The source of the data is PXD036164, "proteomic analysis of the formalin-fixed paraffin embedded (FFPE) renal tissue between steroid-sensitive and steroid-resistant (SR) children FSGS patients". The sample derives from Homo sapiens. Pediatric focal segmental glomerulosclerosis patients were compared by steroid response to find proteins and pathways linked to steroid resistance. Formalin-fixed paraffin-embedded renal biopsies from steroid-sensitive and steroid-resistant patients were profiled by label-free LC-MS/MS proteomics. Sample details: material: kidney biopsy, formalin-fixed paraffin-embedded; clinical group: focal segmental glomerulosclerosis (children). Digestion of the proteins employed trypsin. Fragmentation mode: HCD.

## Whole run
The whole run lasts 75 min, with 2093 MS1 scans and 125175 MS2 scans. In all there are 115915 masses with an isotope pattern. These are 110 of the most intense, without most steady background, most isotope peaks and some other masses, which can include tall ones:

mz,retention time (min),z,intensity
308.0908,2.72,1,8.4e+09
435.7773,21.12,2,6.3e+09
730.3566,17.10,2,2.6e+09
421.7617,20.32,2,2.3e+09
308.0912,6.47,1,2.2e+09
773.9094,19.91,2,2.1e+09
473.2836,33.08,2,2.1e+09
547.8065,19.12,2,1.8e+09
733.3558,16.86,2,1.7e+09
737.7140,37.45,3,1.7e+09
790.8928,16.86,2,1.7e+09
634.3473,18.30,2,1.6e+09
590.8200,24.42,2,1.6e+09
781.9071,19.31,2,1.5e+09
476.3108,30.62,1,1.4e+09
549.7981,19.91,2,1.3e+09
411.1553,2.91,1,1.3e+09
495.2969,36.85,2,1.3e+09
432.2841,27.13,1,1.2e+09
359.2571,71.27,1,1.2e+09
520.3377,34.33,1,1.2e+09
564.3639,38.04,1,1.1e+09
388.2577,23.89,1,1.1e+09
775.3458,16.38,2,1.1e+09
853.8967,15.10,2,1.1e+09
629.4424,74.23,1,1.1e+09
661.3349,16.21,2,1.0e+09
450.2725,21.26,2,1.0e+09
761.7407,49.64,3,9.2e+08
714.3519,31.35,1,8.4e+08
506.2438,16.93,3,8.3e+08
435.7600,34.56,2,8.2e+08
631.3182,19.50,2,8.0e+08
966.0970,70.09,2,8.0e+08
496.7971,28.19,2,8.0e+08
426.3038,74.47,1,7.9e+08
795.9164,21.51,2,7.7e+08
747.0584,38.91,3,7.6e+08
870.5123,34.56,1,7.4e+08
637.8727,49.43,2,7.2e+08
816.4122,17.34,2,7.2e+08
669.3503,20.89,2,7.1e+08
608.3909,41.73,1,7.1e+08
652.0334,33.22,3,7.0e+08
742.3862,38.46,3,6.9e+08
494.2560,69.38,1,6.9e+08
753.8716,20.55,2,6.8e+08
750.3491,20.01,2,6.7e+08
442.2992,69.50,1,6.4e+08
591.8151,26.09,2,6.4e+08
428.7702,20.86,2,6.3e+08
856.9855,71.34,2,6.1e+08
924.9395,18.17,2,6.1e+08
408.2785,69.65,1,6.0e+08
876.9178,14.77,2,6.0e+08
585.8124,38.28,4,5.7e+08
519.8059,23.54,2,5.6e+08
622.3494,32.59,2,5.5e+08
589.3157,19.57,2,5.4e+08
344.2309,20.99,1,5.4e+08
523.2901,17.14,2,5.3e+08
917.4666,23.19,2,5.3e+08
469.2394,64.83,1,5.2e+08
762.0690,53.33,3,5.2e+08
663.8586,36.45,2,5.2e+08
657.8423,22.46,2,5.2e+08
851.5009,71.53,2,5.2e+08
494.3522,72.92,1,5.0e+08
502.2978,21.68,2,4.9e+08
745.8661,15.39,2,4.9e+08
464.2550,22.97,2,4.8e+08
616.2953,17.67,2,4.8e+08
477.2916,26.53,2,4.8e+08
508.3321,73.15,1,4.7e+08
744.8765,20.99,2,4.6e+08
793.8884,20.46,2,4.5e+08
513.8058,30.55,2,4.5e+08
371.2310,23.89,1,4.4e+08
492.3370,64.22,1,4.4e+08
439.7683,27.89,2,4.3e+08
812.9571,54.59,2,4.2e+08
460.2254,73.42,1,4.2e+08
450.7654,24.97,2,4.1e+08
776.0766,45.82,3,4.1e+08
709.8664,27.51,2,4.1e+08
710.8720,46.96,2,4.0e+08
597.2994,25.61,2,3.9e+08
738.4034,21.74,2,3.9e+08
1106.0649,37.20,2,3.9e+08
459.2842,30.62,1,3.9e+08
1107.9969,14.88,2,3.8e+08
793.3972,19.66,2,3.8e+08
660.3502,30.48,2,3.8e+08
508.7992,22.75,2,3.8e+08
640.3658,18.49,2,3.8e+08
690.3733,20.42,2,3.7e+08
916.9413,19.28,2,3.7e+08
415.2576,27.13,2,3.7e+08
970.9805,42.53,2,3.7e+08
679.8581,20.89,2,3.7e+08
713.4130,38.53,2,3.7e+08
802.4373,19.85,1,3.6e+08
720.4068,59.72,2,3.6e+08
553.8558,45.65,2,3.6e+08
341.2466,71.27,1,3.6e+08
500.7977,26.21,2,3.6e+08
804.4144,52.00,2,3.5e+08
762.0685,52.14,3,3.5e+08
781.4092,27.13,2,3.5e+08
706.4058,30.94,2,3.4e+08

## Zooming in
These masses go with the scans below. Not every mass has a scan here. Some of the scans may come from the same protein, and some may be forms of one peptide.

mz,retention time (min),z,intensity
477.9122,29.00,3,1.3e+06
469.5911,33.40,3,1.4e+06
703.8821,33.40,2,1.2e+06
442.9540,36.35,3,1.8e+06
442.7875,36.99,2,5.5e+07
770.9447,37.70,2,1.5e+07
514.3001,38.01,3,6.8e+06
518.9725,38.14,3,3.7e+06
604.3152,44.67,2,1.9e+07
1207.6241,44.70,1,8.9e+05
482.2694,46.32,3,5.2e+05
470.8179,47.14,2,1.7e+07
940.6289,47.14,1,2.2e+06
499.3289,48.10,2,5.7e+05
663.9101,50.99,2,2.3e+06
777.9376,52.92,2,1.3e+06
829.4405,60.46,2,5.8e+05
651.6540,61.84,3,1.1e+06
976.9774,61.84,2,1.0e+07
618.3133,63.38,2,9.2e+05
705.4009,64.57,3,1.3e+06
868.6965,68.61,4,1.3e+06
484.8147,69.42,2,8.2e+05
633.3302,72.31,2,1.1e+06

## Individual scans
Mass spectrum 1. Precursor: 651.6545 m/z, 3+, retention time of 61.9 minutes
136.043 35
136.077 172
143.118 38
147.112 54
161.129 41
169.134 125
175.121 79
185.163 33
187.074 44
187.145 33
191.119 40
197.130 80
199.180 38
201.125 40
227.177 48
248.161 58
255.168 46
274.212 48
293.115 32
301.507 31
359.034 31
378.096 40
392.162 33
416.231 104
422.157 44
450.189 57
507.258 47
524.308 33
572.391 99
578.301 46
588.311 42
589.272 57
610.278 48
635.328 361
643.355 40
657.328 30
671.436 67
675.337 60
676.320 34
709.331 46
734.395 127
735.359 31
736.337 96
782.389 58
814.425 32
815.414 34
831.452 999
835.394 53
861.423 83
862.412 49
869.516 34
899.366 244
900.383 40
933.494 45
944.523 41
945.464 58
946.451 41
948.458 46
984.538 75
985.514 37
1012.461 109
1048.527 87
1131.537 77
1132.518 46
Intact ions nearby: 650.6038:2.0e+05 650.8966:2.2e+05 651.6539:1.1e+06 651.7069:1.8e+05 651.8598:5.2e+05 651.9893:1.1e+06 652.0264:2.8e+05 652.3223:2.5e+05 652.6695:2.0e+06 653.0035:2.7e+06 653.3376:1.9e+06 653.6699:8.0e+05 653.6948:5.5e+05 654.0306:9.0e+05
Hits:
1) AFYNNVLGEYEEYITK 90%
Protein: Ornithine aminotransferase, mitochondrial (OAT, P04181)
Peak assignments: 635.328 = y5-H2O, 136.077 = Imm-Y, 861.423 = b8-H2O, 1131.537 = y9, 248.161 = y2, 945.464 = y7, 782.389 = y6, 147.112 = y1, 862.412 = b8-NH3, 709.331 = b6, 422.157 = EYE internal, 191.119 = a2, 524.308 = y4

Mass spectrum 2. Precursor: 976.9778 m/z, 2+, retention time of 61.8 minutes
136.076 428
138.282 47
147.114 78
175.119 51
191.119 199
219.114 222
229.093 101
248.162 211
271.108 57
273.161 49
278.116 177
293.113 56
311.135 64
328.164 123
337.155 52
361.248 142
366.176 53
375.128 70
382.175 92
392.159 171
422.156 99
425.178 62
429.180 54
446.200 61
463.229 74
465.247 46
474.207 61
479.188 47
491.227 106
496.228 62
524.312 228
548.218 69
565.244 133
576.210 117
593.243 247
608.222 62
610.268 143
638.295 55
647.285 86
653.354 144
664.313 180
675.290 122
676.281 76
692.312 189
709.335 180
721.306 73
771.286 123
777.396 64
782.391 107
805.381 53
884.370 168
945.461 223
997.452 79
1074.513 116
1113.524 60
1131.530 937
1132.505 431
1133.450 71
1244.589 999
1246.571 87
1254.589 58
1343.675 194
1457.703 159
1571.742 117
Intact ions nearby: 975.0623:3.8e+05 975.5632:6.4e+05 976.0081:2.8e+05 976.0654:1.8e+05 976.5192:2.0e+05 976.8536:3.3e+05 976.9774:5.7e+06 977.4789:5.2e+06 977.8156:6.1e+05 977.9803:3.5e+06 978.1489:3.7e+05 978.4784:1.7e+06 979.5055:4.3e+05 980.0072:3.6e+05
Same neutral mass as scan 1, at another charge and at about the same time. Recurring here: scan 1's b6, y1, y2, y4, y6, y7 and y9.
Hits:
1) AFYNNVLGEYEEYITK 99%
Protein: Ornithine aminotransferase, mitochondrial (OAT, P04181)
Peak assignments: 1131.530 = y9, 136.076 = Imm-Y, 593.243 = b5-NH3, 524.312 = y4, 945.461 = y7, 219.114 = b2, 248.162 = y2, 191.119 = a2, 1343.675 = y11, 692.312 = b6-NH3, 709.335 = b6, 278.116 = YN internal, 392.159 = YNN internal, 1457.703 = y12, 653.354 = y5, 610.268 = b5, 361.248 = y3, 328.164 = NNV internal, 1571.742 = y13, 1074.513 = y8, 782.391 = y6, 491.227 = YNNV internal, 229.093 = NN internal, 422.156 = EYE internal, 382.175 = b3, 147.114 = y1, 777.396 = y13-H2O^2, 496.228 = b4, 1113.524 = y9-H2O, 293.113 = EY internal, 805.381 = b7-NH3, 479.188 = b4-NH3

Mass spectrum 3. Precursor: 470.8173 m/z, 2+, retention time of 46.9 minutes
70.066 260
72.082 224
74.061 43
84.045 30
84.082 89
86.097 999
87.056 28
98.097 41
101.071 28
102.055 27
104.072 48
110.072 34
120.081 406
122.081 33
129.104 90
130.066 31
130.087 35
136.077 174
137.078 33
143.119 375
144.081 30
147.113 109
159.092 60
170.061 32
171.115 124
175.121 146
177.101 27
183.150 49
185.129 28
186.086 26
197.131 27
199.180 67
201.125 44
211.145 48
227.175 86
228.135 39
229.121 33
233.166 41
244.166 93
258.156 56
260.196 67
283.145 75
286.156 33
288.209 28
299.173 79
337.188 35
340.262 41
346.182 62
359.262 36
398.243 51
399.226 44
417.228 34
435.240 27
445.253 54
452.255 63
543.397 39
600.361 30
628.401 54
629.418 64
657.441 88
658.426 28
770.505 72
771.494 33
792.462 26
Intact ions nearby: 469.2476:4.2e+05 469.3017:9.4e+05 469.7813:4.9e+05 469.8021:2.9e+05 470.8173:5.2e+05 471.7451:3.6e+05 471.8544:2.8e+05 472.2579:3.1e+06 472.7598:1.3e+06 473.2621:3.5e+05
Hits:
1) GLLNAIVIK 99%
Protein: Ornithine aminotransferase, mitochondrial (OAT, P04181)
Peak assignments: 86.097 = Imm-L/I, 143.119 = a2, 72.082 = Imm-V, 171.115 = b2, 147.113 = y1, 129.104 = y1-H2O, 84.082 = Imm-K-NH3, 657.441 = y6, 227.175 = LL internal, 299.173 = LNA internal, 770.505 = y7, 199.180 = LL-CO internal, 260.196 = y2, 452.255 = b5-NH3, 398.243 = b4, 228.135 = LN internal, 543.397 = y5, 359.262 = y3, 130.087 = y1-NH3, 87.056 = Imm-N, 185.129 = AI internal

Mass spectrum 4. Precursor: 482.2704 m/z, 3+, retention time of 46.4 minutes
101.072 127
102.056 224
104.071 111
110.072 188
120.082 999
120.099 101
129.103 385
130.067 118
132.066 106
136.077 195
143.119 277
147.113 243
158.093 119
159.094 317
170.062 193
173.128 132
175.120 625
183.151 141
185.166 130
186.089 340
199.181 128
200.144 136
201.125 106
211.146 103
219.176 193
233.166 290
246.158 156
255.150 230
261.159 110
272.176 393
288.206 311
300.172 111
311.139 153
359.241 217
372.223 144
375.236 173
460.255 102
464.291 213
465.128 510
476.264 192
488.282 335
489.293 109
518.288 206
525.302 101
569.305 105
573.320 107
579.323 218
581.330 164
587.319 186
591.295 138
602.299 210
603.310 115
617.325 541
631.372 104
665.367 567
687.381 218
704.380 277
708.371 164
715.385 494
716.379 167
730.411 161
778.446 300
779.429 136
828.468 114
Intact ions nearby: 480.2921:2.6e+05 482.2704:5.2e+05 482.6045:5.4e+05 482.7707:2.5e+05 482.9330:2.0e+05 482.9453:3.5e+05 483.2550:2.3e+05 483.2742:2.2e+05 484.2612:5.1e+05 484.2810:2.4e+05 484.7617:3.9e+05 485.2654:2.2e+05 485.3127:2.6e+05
Hits:
1) K(+14.02)EWSGLLEELAR 45%
2) KE(+14.02)WSGLLEELAR 40%
The site of the modification is ambiguous.
Protein: ATP-dependent 6-phosphofructokinase, platelet type (PFKP, Q01813)
Peak assignments for the leading candidate: 175.120 = y1, 617.325 = y5, 715.385 = b6, 488.282 = y4, 159.094 = Imm-W, 102.056 = Imm-E, 359.241 = y3, 602.299 = b5, 476.264 = precursor-H2O^3, 587.319 = y10^2, 730.411 = y6, 246.158 = y2, 158.093 = y1-NH3, 828.468 = b7

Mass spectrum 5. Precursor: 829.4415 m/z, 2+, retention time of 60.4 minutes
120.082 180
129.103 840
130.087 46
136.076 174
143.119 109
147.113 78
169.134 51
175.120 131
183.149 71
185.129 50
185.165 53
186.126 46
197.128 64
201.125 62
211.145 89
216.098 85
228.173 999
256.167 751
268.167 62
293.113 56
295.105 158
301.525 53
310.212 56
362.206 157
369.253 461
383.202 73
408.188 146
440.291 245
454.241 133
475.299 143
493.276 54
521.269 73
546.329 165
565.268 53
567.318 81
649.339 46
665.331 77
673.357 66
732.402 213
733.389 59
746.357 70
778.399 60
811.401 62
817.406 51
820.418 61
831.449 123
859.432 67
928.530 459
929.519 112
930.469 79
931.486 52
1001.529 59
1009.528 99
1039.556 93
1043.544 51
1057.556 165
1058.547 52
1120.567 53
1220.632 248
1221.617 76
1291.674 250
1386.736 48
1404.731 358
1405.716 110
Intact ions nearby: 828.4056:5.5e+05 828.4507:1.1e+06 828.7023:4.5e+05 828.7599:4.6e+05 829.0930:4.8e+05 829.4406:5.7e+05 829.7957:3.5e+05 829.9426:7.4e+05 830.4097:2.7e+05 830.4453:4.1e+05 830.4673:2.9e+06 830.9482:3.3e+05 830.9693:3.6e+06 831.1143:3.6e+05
Hits:
1) (+27.99)-HELLQPFNVLYEK 35%
2) anything else 65%
Protein: Proliferation-associated protein 2G4 (PA2G4, Q9UQ80), if the peptide is right
Peak assignments: 129.103 = y1-H2O, 120.082 = Imm-F, 136.076 = Imm-Y, 295.105 = b2, 408.188 = b3, 1009.528 = y8, 147.113 = y1, 521.269 = b4, 820.418 = precursor-H2O^2, 493.276 = a4, 1120.567 = y9-NH3, 130.087 = y1-NH3, 649.339 = b5

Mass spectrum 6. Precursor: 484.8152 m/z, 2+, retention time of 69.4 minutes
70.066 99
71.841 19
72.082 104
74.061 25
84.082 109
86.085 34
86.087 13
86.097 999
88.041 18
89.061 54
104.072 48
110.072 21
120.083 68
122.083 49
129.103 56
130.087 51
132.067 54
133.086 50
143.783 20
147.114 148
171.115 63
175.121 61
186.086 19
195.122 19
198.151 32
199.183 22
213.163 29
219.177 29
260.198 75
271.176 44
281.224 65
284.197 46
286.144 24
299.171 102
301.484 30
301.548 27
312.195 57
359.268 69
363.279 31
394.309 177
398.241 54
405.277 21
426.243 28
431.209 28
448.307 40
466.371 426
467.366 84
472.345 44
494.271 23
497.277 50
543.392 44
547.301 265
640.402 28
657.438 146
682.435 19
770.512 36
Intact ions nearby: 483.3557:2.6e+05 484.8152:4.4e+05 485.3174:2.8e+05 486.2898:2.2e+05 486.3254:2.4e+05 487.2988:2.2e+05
Against scan 3, this peptide measures about 28.00 Da heavier. Recurring here: scan 3's y1, y2, y3, y5, y6 and y7. Shifted by that mass: that scan's b4 to 426.243.
Hits:
1) (+27.99)-GLLNAIVIK 85%
2) anything else 15%
Protein: Ornithine aminotransferase, mitochondrial (OAT, P04181)
Peak assignments: 86.097 = Imm-L/I, 147.114 = y1, 657.438 = y6, 84.082 = Imm-K-NH3, 72.082 = Imm-V, 260.198 = y2, 359.268 = y3, 171.115 = a2, 312.195 = b3, 129.103 = y1-H2O, 398.241 = a4, 130.087 = y1-NH3, 497.277 = b5, 284.197 = a3, 543.392 = y5, 472.345 = y4, 770.512 = y7, 213.163 = IV internal, 426.243 = b4, 640.402 = y6-NH3

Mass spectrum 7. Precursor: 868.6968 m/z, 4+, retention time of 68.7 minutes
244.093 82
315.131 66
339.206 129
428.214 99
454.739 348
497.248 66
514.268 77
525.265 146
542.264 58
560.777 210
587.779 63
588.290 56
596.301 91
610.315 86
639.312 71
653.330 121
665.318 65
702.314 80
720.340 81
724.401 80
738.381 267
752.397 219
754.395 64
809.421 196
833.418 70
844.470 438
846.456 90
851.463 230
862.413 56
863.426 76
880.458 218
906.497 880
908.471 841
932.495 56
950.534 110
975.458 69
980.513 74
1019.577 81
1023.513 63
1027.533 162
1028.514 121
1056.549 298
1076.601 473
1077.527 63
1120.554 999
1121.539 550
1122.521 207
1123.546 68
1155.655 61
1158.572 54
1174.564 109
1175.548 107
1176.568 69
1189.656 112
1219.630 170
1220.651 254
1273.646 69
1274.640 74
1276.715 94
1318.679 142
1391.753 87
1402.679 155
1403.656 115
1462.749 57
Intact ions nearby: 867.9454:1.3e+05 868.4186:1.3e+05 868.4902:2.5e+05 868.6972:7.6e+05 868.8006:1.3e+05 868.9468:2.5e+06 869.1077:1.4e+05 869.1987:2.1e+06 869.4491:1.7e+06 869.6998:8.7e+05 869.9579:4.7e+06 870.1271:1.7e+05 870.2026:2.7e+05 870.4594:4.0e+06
Hits:
1) ALQDPNVAAFM(+15.99)VEPIQGEAGVVVPDPGYLM(+15.99)GVR 90%
Protein: Ornithine aminotransferase, mitochondrial (OAT, P04181)
Peak assignments: 1120.554 = y10, 908.471 = y8, 844.470 = y8-CH4SO, 454.739 = y8^2, 1056.549 = y10-CH4SO, 738.381 = b7, 880.458 = b9, 560.777 = y10^2, 809.421 = b8, 1219.630 = y11, 1027.533 = b10, 1402.679 = b13, 525.265 = b5, 1318.679 = y12, 339.206 = PIQ internal, 1174.564 = b11, 428.214 = b4, 610.315 = y11^2, 244.093 = QD internal, 863.426 = b9-NH3, 1274.640 = b12 13C, 639.312 = b6, 1273.646 = b12, 315.131 = QGE internal, 754.395 = y6, 1023.513 = y9

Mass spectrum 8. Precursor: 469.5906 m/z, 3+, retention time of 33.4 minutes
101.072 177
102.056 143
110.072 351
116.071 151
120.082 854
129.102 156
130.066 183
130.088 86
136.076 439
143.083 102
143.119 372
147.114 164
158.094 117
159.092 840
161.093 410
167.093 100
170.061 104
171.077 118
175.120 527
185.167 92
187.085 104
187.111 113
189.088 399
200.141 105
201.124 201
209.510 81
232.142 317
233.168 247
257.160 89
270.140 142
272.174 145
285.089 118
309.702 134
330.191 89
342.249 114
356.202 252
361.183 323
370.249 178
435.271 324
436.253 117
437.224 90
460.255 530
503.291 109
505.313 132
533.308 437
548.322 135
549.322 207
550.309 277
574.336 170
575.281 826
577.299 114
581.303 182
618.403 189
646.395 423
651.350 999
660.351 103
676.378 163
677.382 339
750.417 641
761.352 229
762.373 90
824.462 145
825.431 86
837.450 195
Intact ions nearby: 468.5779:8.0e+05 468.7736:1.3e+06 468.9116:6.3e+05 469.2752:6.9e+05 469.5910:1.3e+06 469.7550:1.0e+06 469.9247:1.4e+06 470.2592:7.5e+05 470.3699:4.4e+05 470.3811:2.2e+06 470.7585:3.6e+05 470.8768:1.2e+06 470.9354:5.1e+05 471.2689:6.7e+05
Hits:
1) GK(+14.02)GIYLWDVEGR 85%
2) anything else 15%
Protein: Ornithine aminotransferase, mitochondrial (OAT, P04181)
Peak assignments: 159.092 = Imm-W, 575.281 = y5, 460.255 = y4, 175.120 = y1, 136.076 = Imm-Y, 533.308 = b5, 646.395 = b6, 361.183 = y3, 232.142 = y2, 761.352 = y6, 618.403 = a6, 370.249 = b4, 102.056 = Imm-E, 505.313 = a5, 158.094 = y1-NH3, 342.249 = a4, 200.141 = b2, 257.160 = b3

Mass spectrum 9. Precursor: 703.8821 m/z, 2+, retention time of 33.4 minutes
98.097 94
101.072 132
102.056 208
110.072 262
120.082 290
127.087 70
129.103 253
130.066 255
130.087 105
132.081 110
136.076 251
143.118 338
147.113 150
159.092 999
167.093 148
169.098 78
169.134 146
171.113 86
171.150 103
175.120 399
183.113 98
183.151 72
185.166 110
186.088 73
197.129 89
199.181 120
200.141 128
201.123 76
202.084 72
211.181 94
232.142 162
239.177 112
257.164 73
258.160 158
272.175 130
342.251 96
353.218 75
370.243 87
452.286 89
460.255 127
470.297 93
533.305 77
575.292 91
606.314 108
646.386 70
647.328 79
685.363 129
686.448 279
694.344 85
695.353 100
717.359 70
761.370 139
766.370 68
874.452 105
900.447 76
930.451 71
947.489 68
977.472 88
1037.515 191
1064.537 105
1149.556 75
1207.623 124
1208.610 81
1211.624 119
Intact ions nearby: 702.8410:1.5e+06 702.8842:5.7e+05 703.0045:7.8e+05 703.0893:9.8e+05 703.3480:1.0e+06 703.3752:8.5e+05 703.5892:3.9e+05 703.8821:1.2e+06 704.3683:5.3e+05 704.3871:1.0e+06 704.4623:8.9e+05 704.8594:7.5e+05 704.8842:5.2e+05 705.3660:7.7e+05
The same neutral mass as scan 8, at another charge and at about the same time. Recurring here: that scan's b4, b5, b6, y1, y2, y4, y5 and y6.
Hits:
1) GK(+14.02)GIYLWDVEGR 90%
Protein: Ornithine aminotransferase, mitochondrial (OAT, P04181)
Peak assignments: 159.092 = Imm-W, 175.120 = y1, 136.076 = Imm-Y, 102.056 = Imm-E, 1037.515 = y8, 232.142 = y2, 761.370 = y6, 200.141 = b2, 460.255 = y4, 1207.623 = y10, 874.452 = y7, 695.353 = precursor-NH3^2, 183.113 = b2-NH3, 342.251 = a4, 575.292 = y5, 370.243 = b4, 533.305 = b5, 353.218 = b4-NH3, 257.164 = b3, 646.386 = b6, 947.489 = b8

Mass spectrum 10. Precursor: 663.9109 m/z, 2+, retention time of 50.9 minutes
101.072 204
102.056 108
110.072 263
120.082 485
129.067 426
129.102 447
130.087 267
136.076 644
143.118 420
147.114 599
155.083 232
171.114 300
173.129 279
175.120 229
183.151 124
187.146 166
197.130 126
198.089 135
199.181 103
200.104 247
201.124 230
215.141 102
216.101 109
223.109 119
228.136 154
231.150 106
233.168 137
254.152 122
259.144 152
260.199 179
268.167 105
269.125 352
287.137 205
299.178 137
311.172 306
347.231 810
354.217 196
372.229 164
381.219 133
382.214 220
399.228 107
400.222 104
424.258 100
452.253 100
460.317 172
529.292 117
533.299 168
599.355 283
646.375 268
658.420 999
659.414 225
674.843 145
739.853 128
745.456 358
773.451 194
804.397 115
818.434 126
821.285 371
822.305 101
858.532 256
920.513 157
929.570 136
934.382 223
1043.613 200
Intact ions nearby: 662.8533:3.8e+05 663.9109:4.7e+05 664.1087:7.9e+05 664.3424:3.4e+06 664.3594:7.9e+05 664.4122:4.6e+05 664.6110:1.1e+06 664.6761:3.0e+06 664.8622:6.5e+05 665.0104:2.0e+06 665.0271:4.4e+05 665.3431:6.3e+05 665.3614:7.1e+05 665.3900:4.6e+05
Compared with scan 3, the neutral mass is about 386.19 Da heavier. Recurring here: scan 3's b2 and y1. Moved by the same mass: scan 3's y2 to 646.375 (y5 here), y3 to 745.456 (y6 here), y5 to 929.570 (y8 here), y6 to 1043.613 (y9 here).
Hits:
1) GLLNAIVIK(+27.99)ETK 90%
Protein: Ornithine aminotransferase, mitochondrial (OAT, P04181)
Peak assignments: 147.114 = y1, 129.102 = y1-H2O, 143.118 = a2, 745.456 = y6, 171.114 = b2, 646.375 = y5, 130.087 = y1-NH3, 858.532 = y7, 1043.613 = y9, 533.299 = y4, 929.570 = y8, 381.219 = b4-NH3, 102.056 = Imm-E, 399.228 = IK(+27.99)E internal, 452.253 = b5-NH3

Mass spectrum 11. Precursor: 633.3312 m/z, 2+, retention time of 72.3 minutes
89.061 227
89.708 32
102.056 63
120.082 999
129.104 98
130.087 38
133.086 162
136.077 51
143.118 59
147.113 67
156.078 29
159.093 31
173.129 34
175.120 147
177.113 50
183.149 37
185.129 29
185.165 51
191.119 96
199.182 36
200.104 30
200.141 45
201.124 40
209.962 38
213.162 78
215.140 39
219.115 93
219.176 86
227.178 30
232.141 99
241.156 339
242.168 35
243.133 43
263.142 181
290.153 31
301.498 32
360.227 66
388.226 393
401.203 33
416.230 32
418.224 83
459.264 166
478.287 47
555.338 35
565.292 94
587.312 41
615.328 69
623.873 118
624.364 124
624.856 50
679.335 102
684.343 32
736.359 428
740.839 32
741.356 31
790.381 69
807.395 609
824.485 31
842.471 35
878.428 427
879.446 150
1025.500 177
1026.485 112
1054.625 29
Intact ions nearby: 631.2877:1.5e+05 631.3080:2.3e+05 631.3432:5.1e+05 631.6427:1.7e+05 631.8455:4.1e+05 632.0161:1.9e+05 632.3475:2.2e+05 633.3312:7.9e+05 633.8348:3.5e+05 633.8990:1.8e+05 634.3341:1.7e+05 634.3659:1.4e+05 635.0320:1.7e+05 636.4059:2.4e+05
Hits:
1) (+27.99)-IVFAAGNFWGR 90%
Protein: Ornithine aminotransferase, mitochondrial (OAT, P04181)
Peak assignments: 120.082 = Imm-F, 807.395 = y7, 736.359 = y6, 878.428 = y8, 388.226 = b3, 241.156 = b2, 1025.500 = y9, 459.264 = b4, 175.120 = y1, 679.335 = y5, 232.141 = y2, 191.119 = FA-CO internal, 565.292 = y4, 219.115 = FA internal, 418.224 = y3, 213.162 = a2, 360.227 = a3, 684.343 = b7-NH3, 290.153 = FAA internal, 159.093 = Imm-W, 200.104 = AAG internal

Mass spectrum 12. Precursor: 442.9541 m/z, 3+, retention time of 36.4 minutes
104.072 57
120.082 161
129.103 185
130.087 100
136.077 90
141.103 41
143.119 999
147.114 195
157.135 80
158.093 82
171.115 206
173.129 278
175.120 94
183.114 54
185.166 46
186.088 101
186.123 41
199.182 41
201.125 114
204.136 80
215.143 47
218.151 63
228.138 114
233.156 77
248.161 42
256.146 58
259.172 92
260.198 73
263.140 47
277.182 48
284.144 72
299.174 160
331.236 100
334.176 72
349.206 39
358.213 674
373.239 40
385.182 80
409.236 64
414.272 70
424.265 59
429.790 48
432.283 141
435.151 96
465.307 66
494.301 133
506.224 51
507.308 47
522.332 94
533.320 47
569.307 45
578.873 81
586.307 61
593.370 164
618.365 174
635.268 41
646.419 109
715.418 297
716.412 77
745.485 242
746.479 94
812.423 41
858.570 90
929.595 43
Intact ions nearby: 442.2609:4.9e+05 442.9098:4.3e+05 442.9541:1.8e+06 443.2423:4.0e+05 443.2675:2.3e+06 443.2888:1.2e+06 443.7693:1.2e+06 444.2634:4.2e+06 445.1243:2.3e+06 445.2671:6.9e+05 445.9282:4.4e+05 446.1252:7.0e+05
Compared with scan 3, this peptide measures about 386.22 Da heavier. Shared peaks include scan 3's b2 and y1. Shifted by that mass: that scan's y2 to 646.419 (y5 here), y3 to 745.485 (y6 here).
Hits:
1) GLLNAIVIK(+28.03)ETK 85%
2) anything else 15%
Protein: Ornithine aminotransferase, mitochondrial (OAT, P04181)
Peak assignments: 143.119 = a2, 745.485 = y6, 171.115 = b2, 147.114 = y1, 129.103 = y1-H2O, 299.174 = LNA internal, 646.419 = y5, 130.087 = y1-NH3, 522.332 = y9^2, 858.570 = y7, 578.873 = y10^2, 465.307 = y8^2, 429.790 = y7^2, 533.320 = y4, 929.595 = y8, 248.161 = y2, 373.239 = y6^2

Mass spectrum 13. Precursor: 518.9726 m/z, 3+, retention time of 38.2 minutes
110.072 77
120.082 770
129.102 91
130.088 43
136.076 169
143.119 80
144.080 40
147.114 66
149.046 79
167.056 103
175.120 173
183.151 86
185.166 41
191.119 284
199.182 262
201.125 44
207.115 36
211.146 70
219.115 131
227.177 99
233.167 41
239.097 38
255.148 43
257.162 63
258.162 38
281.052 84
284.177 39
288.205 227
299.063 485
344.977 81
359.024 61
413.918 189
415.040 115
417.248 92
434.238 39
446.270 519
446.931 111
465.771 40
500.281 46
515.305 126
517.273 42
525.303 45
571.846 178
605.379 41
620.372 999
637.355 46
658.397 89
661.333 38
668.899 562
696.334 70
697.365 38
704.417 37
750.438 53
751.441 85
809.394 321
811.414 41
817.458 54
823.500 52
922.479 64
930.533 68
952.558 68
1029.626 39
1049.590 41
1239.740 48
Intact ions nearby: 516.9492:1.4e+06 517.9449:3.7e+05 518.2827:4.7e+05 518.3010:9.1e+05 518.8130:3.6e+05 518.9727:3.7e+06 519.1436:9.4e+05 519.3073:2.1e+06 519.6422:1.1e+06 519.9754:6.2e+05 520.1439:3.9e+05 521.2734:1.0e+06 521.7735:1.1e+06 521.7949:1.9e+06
Hits:
1) FAPPLVIK(+28.03)EDELR 85%
2) anything else 15%
Protein: Ornithine aminotransferase, mitochondrial (OAT, P04181)
Peak assignments: 620.372 = y10^2, 120.082 = Imm-F, 668.899 = y11^2, 446.270 = y11^3, 191.119 = a2, 288.205 = y2, 413.918 = y10^3, 571.846 = y9^2, 175.120 = y1, 219.115 = b2, 515.305 = y8^2, 417.248 = y3, 183.151 = PL-CO internal, 211.146 = PL internal, 930.533 = y7, 1239.740 = y10, 465.771 = y7^2, 704.417 = y12^2

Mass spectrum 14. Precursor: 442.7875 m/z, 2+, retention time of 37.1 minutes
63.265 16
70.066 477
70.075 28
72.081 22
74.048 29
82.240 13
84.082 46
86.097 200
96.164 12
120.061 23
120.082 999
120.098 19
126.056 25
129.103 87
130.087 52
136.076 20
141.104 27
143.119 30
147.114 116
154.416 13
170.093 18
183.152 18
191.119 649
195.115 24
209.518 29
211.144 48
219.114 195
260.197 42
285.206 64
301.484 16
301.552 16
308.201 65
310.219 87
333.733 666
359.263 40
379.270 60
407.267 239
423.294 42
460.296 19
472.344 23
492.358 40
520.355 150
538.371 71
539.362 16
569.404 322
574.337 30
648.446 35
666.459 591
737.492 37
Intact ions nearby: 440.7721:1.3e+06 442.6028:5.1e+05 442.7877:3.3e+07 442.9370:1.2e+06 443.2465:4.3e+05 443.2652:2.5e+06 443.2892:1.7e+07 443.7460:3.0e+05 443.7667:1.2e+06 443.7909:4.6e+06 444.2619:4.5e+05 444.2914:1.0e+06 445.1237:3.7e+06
Against scan 13, this peptide measures about 670.34 Da lighter. The peaks in common include scan 13's b2. Shifted by that mass, divided by the ion's charge: scan 13's y7 to 260.197 (y2 here), y10 to 569.404 (y5 here), y10^2 to 285.206 (y5^2 here), y11^2 to 333.733 (y6^2 here).
Hits:
1) FAPPLVIK 99%
Protein: Ornithine aminotransferase, mitochondrial (OAT, P04181)
Peak assignments: 120.082 = Imm-F, 333.733 = y6^2, 191.119 = a2, 666.459 = y6, 70.066 = Imm-P, 569.404 = y5, 407.267 = PPLV internal, 86.097 = Imm-L/I, 219.114 = b2, 520.355 = PPLVI internal, 147.114 = y1, 129.103 = y1-H2O, 308.201 = PPL internal, 285.206 = y5^2, 130.087 = y1-NH3, 211.144 = PL internal, 84.082 = Imm-K-NH3, 260.197 = y2, 359.263 = y3, 737.492 = y7, 195.115 = PP internal, 72.081 = Imm-V, 183.152 = PL-CO internal

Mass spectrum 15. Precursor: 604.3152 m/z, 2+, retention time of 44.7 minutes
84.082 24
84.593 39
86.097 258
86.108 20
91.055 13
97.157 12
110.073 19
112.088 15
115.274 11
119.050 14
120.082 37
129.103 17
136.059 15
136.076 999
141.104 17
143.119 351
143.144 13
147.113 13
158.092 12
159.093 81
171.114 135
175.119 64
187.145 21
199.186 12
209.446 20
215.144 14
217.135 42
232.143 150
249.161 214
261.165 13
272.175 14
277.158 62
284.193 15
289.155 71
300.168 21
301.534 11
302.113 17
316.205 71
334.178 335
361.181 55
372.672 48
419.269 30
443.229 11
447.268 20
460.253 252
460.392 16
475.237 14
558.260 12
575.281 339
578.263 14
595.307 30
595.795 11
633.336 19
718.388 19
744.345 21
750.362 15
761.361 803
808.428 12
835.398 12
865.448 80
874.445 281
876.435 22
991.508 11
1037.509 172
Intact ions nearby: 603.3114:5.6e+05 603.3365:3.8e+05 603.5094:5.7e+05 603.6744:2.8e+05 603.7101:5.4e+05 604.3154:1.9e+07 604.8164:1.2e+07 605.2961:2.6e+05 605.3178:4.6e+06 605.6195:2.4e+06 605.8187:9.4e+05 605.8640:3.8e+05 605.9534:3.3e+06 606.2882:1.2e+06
Against scan 9, the neutral mass is about 199.13 Da lighter. Shared peaks include that scan's y1, y2, y4, y5, y6, y7 and y8. Shifted by that mass: scan 9's b4 to 171.114 (b2 here), b5 to 334.178 (b3 here).
Hits:
1) GIYLWDVEGR 99%
Protein: Ornithine aminotransferase, mitochondrial (OAT, P04181)
Peak assignments: 136.076 = Imm-Y, 761.361 = y6, 143.119 = a2, 575.281 = y5, 334.178 = b3, 874.445 = y7, 86.097 = Imm-L/I, 460.253 = y4, 249.161 = IY-CO internal, 1037.509 = y8, 232.143 = y2, 171.114 = b2, 159.093 = Imm-W, 175.119 = y1, 277.158 = IY internal, 361.181 = y3, 372.672 = y6-NH3^2, 595.307 = precursor-H2O^2, 302.113 = WD internal, 112.088 = Imm-R-NH3, 578.263 = YLWD internal, 558.260 = y5-NH3, 158.092 = y1-NH3, 595.795 = precursor-NH3^2, 443.229 = y4-NH3

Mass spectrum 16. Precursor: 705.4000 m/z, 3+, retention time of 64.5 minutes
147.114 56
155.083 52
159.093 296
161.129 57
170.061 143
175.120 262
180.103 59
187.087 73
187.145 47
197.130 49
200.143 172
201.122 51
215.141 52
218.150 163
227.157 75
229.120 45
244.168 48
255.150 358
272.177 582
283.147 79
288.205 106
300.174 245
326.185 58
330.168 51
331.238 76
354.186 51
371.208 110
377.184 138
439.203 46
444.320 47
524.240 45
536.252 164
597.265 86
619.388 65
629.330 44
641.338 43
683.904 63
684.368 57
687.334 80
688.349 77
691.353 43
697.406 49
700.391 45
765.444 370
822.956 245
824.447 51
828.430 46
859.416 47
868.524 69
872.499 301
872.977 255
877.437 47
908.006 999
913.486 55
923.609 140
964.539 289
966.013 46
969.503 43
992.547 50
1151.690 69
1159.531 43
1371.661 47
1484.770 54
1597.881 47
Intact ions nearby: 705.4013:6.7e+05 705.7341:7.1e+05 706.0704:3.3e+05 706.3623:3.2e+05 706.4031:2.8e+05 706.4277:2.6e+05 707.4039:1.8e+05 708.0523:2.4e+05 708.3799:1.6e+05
Hits: no peptide assigned

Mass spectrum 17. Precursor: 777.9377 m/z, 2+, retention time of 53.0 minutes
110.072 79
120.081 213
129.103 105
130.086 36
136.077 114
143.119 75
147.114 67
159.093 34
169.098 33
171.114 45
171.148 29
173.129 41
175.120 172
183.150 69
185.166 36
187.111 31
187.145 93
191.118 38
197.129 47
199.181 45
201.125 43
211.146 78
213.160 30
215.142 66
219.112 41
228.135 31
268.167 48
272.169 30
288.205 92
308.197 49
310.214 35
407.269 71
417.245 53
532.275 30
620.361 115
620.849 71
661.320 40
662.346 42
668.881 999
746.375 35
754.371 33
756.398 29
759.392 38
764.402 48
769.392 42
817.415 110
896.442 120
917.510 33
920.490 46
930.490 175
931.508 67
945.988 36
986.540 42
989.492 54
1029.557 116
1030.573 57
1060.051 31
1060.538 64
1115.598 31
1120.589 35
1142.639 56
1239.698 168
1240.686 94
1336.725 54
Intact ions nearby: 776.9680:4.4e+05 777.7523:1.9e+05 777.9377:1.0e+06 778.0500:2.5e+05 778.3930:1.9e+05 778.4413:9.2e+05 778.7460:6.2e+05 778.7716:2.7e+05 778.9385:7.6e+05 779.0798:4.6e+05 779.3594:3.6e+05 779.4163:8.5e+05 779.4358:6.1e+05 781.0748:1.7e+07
The same neutral mass as scan 13, in a different charge state, but 15 min later. A modification may sit on another residue here, which would move the fragments between the two sites. Recurring here: scan 13's b2, y1, y2, y3 and y10^2.
Hits:
1) FAPPLVIK(+27.99)EDELR 90%
Protein: Ornithine aminotransferase, mitochondrial (OAT, P04181)
Peak assignments: 668.881 = y11^2, 120.081 = Imm-F, 930.490 = y7, 175.120 = y1, 1239.698 = y10, 1029.557 = y8, 620.361 = y10^2, 817.415 = y6, 288.205 = y2, 211.146 = PL internal, 407.269 = PPLV internal, 183.150 = PL-CO internal, 1142.639 = y9, 1336.725 = y11, 417.245 = y3, 308.197 = PPL internal, 219.112 = b2, 661.320 = y5, 191.118 = a2, 185.166 = LV-CO internal, 310.214 = PLV internal, 1120.589 = b10-H2O, 169.098 = AP internal, 532.275 = y4, 213.160 = LV internal

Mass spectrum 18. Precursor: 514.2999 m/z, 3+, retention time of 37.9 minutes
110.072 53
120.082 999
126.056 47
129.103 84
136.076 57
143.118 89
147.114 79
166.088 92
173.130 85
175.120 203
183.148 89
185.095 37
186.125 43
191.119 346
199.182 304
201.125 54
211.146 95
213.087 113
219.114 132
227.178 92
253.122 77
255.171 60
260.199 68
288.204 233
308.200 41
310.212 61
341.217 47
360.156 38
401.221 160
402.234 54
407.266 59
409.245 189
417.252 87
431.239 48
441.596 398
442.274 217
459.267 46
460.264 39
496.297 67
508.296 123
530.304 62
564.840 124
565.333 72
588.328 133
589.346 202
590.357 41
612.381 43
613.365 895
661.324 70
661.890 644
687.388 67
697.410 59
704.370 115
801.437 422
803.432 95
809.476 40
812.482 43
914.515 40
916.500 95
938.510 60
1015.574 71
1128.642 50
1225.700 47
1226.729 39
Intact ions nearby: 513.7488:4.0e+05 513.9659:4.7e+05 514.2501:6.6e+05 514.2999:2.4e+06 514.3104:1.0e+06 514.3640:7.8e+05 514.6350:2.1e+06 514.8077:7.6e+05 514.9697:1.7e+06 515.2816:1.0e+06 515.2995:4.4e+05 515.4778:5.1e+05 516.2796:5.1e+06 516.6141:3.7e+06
Relative to scan 17, the neutral mass is about 13.98 Da lighter. Recurring here: that scan's b2, y1, y2, y3 and y5. Moved by the same mass, divided by the ion's charge: that scan's y6 to 803.432, y7 to 916.500, y8 to 1015.574, y10 to 1225.700, y10^2 to 613.365.
Hits:
1) FAPPLVIK(+14.02)EDELR 85%
2) anything else 15%
Protein: Ornithine aminotransferase, mitochondrial (OAT, P04181)
Peak assignments: 120.082 = Imm-F, 613.365 = y10^2, 661.890 = y11^2, 441.596 = y11^3, 191.119 = a2, 288.204 = y2, 175.120 = y1, 409.245 = y10^3, 219.114 = b2, 564.840 = y9^2, 508.296 = y8^2, 803.432 = y6, 916.500 = y7, 211.146 = PL internal, 417.252 = y3, 1015.574 = y8, 661.324 = y5, 496.297 = b9-H2O^2, 310.212 = PLV internal, 697.410 = y12^2, 407.266 = PPLV internal, 1225.700 = y10, 308.200 = PPL internal

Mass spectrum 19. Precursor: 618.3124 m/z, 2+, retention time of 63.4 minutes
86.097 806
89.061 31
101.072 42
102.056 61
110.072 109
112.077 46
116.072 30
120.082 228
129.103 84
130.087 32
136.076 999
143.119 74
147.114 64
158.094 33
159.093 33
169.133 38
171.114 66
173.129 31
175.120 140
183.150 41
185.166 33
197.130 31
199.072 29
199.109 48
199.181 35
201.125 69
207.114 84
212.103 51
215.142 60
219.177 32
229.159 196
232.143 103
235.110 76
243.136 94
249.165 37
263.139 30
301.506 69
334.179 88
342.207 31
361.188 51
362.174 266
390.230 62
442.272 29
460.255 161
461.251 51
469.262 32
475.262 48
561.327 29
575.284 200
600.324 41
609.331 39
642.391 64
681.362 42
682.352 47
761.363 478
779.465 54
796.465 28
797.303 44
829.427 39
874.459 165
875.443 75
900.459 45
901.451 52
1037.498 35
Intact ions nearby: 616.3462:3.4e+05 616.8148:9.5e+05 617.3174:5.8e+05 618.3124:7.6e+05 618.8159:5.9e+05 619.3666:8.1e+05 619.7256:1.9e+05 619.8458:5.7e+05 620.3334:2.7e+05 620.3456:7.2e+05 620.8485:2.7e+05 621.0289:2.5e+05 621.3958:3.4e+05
Relative to scan 15, the neutral mass is about 27.99 Da heavier. Shared peaks include scan 15's y1, y2, y3, y4, y5, y6, y7 and y8. Shifted by that mass: scan 15's b2 to 199.109, b3 to 362.174.
Hits:
1) (+27.99)-GIYLWDVEGR 85%
2) anything else 15%
Protein: Ornithine aminotransferase, mitochondrial (OAT, P04181)
Peak assignments: 136.076 = Imm-Y, 86.097 = Imm-L/I, 761.363 = y6, 362.174 = b3, 575.284 = y5, 874.459 = y7, 460.255 = y4, 175.120 = y1, 232.143 = y2, 334.179 = a3, 875.443 = b7, 171.114 = a2, 102.056 = Imm-E, 361.188 = y3, 199.109 = b2, 475.262 = b4, 1037.498 = y8, 158.094 = y1-NH3, 159.093 = Imm-W

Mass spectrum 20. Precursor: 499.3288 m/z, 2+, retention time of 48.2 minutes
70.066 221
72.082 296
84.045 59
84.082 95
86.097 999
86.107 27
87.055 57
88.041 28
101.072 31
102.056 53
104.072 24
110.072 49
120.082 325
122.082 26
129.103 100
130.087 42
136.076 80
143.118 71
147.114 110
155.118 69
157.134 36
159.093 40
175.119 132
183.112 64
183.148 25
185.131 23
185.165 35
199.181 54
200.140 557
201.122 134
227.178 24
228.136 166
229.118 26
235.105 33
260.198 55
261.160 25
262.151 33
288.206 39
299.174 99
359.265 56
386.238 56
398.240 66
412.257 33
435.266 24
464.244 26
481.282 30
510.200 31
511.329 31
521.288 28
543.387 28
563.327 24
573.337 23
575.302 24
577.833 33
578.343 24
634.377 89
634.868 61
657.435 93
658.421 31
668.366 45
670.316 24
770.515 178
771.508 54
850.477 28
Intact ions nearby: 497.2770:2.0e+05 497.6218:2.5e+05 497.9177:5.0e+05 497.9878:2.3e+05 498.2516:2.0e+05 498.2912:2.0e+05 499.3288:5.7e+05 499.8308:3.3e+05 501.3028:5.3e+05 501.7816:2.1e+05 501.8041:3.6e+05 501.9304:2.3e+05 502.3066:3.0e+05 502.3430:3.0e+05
Against scan 3, the neutral mass is about 57.02 Da heavier. The peaks in common include that scan's y1, y2, y3, y5, y6 and y7. Moved by the same mass: that scan's b2 to 228.136.
Hits:
1) (+57.02)-GLLNAIVIK 70%
2) anything else 30%
Protein: Ornithine aminotransferase, mitochondrial (OAT, P04181), if the peptide is right
Peak assignments: 86.097 = Imm-L/I, 200.140 = a2, 72.082 = Imm-V, 770.515 = y7, 228.136 = b2, 147.114 = y1, 129.103 = y1-H2O, 299.174 = LNA internal, 84.082 = Imm-K-NH3, 657.435 = y6, 398.240 = NAIV internal, 87.055 = a1, 359.265 = y3, 260.198 = y2, 199.181 = LL-CO internal, 130.087 = y1-NH3, 157.134 = AI-CO internal, 412.257 = LLNA internal, 543.387 = y5, 227.178 = LL internal, 185.131 = AI internal

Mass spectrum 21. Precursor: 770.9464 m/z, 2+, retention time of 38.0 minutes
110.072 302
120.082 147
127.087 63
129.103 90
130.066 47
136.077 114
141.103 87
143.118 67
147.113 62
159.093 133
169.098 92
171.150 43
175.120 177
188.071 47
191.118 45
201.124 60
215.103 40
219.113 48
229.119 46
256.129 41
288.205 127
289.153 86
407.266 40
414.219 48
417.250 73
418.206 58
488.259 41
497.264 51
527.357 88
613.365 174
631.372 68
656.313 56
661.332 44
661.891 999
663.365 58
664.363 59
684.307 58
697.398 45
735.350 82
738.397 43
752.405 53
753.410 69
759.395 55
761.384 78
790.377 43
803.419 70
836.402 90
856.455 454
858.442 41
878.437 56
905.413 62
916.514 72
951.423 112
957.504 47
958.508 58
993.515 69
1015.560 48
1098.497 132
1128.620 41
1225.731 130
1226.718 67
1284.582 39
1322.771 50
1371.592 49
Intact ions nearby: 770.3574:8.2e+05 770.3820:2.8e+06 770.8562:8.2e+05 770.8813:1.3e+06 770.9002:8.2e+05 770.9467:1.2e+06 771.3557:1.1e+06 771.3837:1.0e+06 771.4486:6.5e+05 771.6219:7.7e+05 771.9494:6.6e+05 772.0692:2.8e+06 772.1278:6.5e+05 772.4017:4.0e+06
The same neutral mass as scan 18, at another charge and at about the same time. Recurring here: that scan's y1, y2, y3, y6, y7, y10^2, y11^2 and y12^2.
Hits:
1) FAPPLVIK(+14.02)EDELR 55%
2) FAPPLVIKE(+14.02)DELR 20%
3) FAPPLVIKED(+14.02)ELR 15%
4) anything else 10%
The site of the modification is ambiguous.
Protein: Ornithine aminotransferase, mitochondrial (OAT, P04181)
Peak assignments for the leading candidate: 661.891 = y11^2, 175.120 = y1, 613.365 = y10^2, 120.082 = Imm-F, 1225.731 = y10, 288.205 = y2, 417.250 = y3, 916.514 = y7, 803.419 = y6, 1322.771 = y11, 219.113 = b2, 191.118 = a2, 697.398 = y12^2, 407.266 = PPLV internal

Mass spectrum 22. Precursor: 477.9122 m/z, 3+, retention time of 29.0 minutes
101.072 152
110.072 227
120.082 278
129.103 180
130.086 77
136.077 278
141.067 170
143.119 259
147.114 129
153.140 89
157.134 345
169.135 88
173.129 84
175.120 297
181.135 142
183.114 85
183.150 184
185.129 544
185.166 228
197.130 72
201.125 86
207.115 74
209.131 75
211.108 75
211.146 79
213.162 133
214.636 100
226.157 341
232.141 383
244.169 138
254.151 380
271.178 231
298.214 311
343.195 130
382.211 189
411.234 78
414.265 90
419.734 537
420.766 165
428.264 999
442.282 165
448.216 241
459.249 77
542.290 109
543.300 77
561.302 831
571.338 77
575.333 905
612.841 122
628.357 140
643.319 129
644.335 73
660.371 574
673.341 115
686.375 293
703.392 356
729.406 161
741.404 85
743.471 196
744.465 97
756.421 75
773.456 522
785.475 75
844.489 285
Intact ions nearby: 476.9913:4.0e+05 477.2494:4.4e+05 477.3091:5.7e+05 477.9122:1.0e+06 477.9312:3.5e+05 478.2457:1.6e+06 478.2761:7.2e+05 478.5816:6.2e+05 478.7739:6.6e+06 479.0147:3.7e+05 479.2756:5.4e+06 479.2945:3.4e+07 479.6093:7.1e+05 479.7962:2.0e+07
Hits:
1) DSNGTPSLVTIDGR 85%
2) anything else 15%
Protein: Cell adhesion molecule DSCAM (DSCAM, O60469)
Peak assignments: 561.302 = y5, 660.371 = y6, 773.456 = y7, 232.141 = y2, 175.120 = y1

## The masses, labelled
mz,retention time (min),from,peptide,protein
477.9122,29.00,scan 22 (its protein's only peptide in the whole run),DSNGTPSLVTIDGR,DSCAM (rests on one peptide)
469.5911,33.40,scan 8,GK(+14.02)GIYLWDVEGR,OAT
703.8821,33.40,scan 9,GK(+14.02)GIYLWDVEGR,OAT
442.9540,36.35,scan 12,GLLNAIVIK(+28.03)ETK,OAT
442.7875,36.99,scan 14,FAPPLVIK,OAT
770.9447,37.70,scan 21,FAPPLVIK(+14.02)EDELR (site uncertain),OAT
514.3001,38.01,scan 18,FAPPLVIK(+14.02)EDELR,OAT
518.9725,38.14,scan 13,FAPPLVIK(+28.03)EDELR,OAT
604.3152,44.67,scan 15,GIYLWDVEGR,OAT
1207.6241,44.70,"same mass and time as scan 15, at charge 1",GIYLWDVEGR,OAT
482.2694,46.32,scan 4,K(+14.02)EWSGLLEELAR (site uncertain),PFKP
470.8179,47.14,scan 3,GLLNAIVIK,OAT
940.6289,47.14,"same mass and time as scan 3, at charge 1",GLLNAIVIK,OAT
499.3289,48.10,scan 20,(+57.02)-GLLNAIVIK (uncertain),"OAT, if the peptide is right"
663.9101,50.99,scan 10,GLLNAIVIK(+27.99)ETK,OAT
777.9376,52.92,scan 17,FAPPLVIK(+27.99)EDELR,OAT
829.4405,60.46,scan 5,(+27.99)-HELLQPFNVLYEK (only a guess),"PA2G4, if the peptide is right"
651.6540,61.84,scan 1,AFYNNVLGEYEEYITK,OAT
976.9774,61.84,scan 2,AFYNNVLGEYEEYITK,OAT
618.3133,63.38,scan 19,(+27.99)-GIYLWDVEGR,OAT
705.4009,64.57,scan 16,no label,-
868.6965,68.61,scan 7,ALQDPNVAAFM(+15.99)VEPIQGEAGVVVPDPGYLM(+15.99)GVR,OAT
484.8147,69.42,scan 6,(+27.99)-GLLNAIVIK,OAT
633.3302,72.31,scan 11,(+27.99)-IVFAAGNFWGR,OAT

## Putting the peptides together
- Scans 1, 2, 3, 6, 7, 8, 9, 10, 11, 12, 13, 14, 15, 17, 18, 19 and 21: 9 peptides of Ornithine aminotransferase, mitochondrial (OAT, P04181). These scans cover residues 65-76, 114-129, 170-180, 218-250, 375-386 and 414-426 of its 439 residues. Scan 20 may belong here too.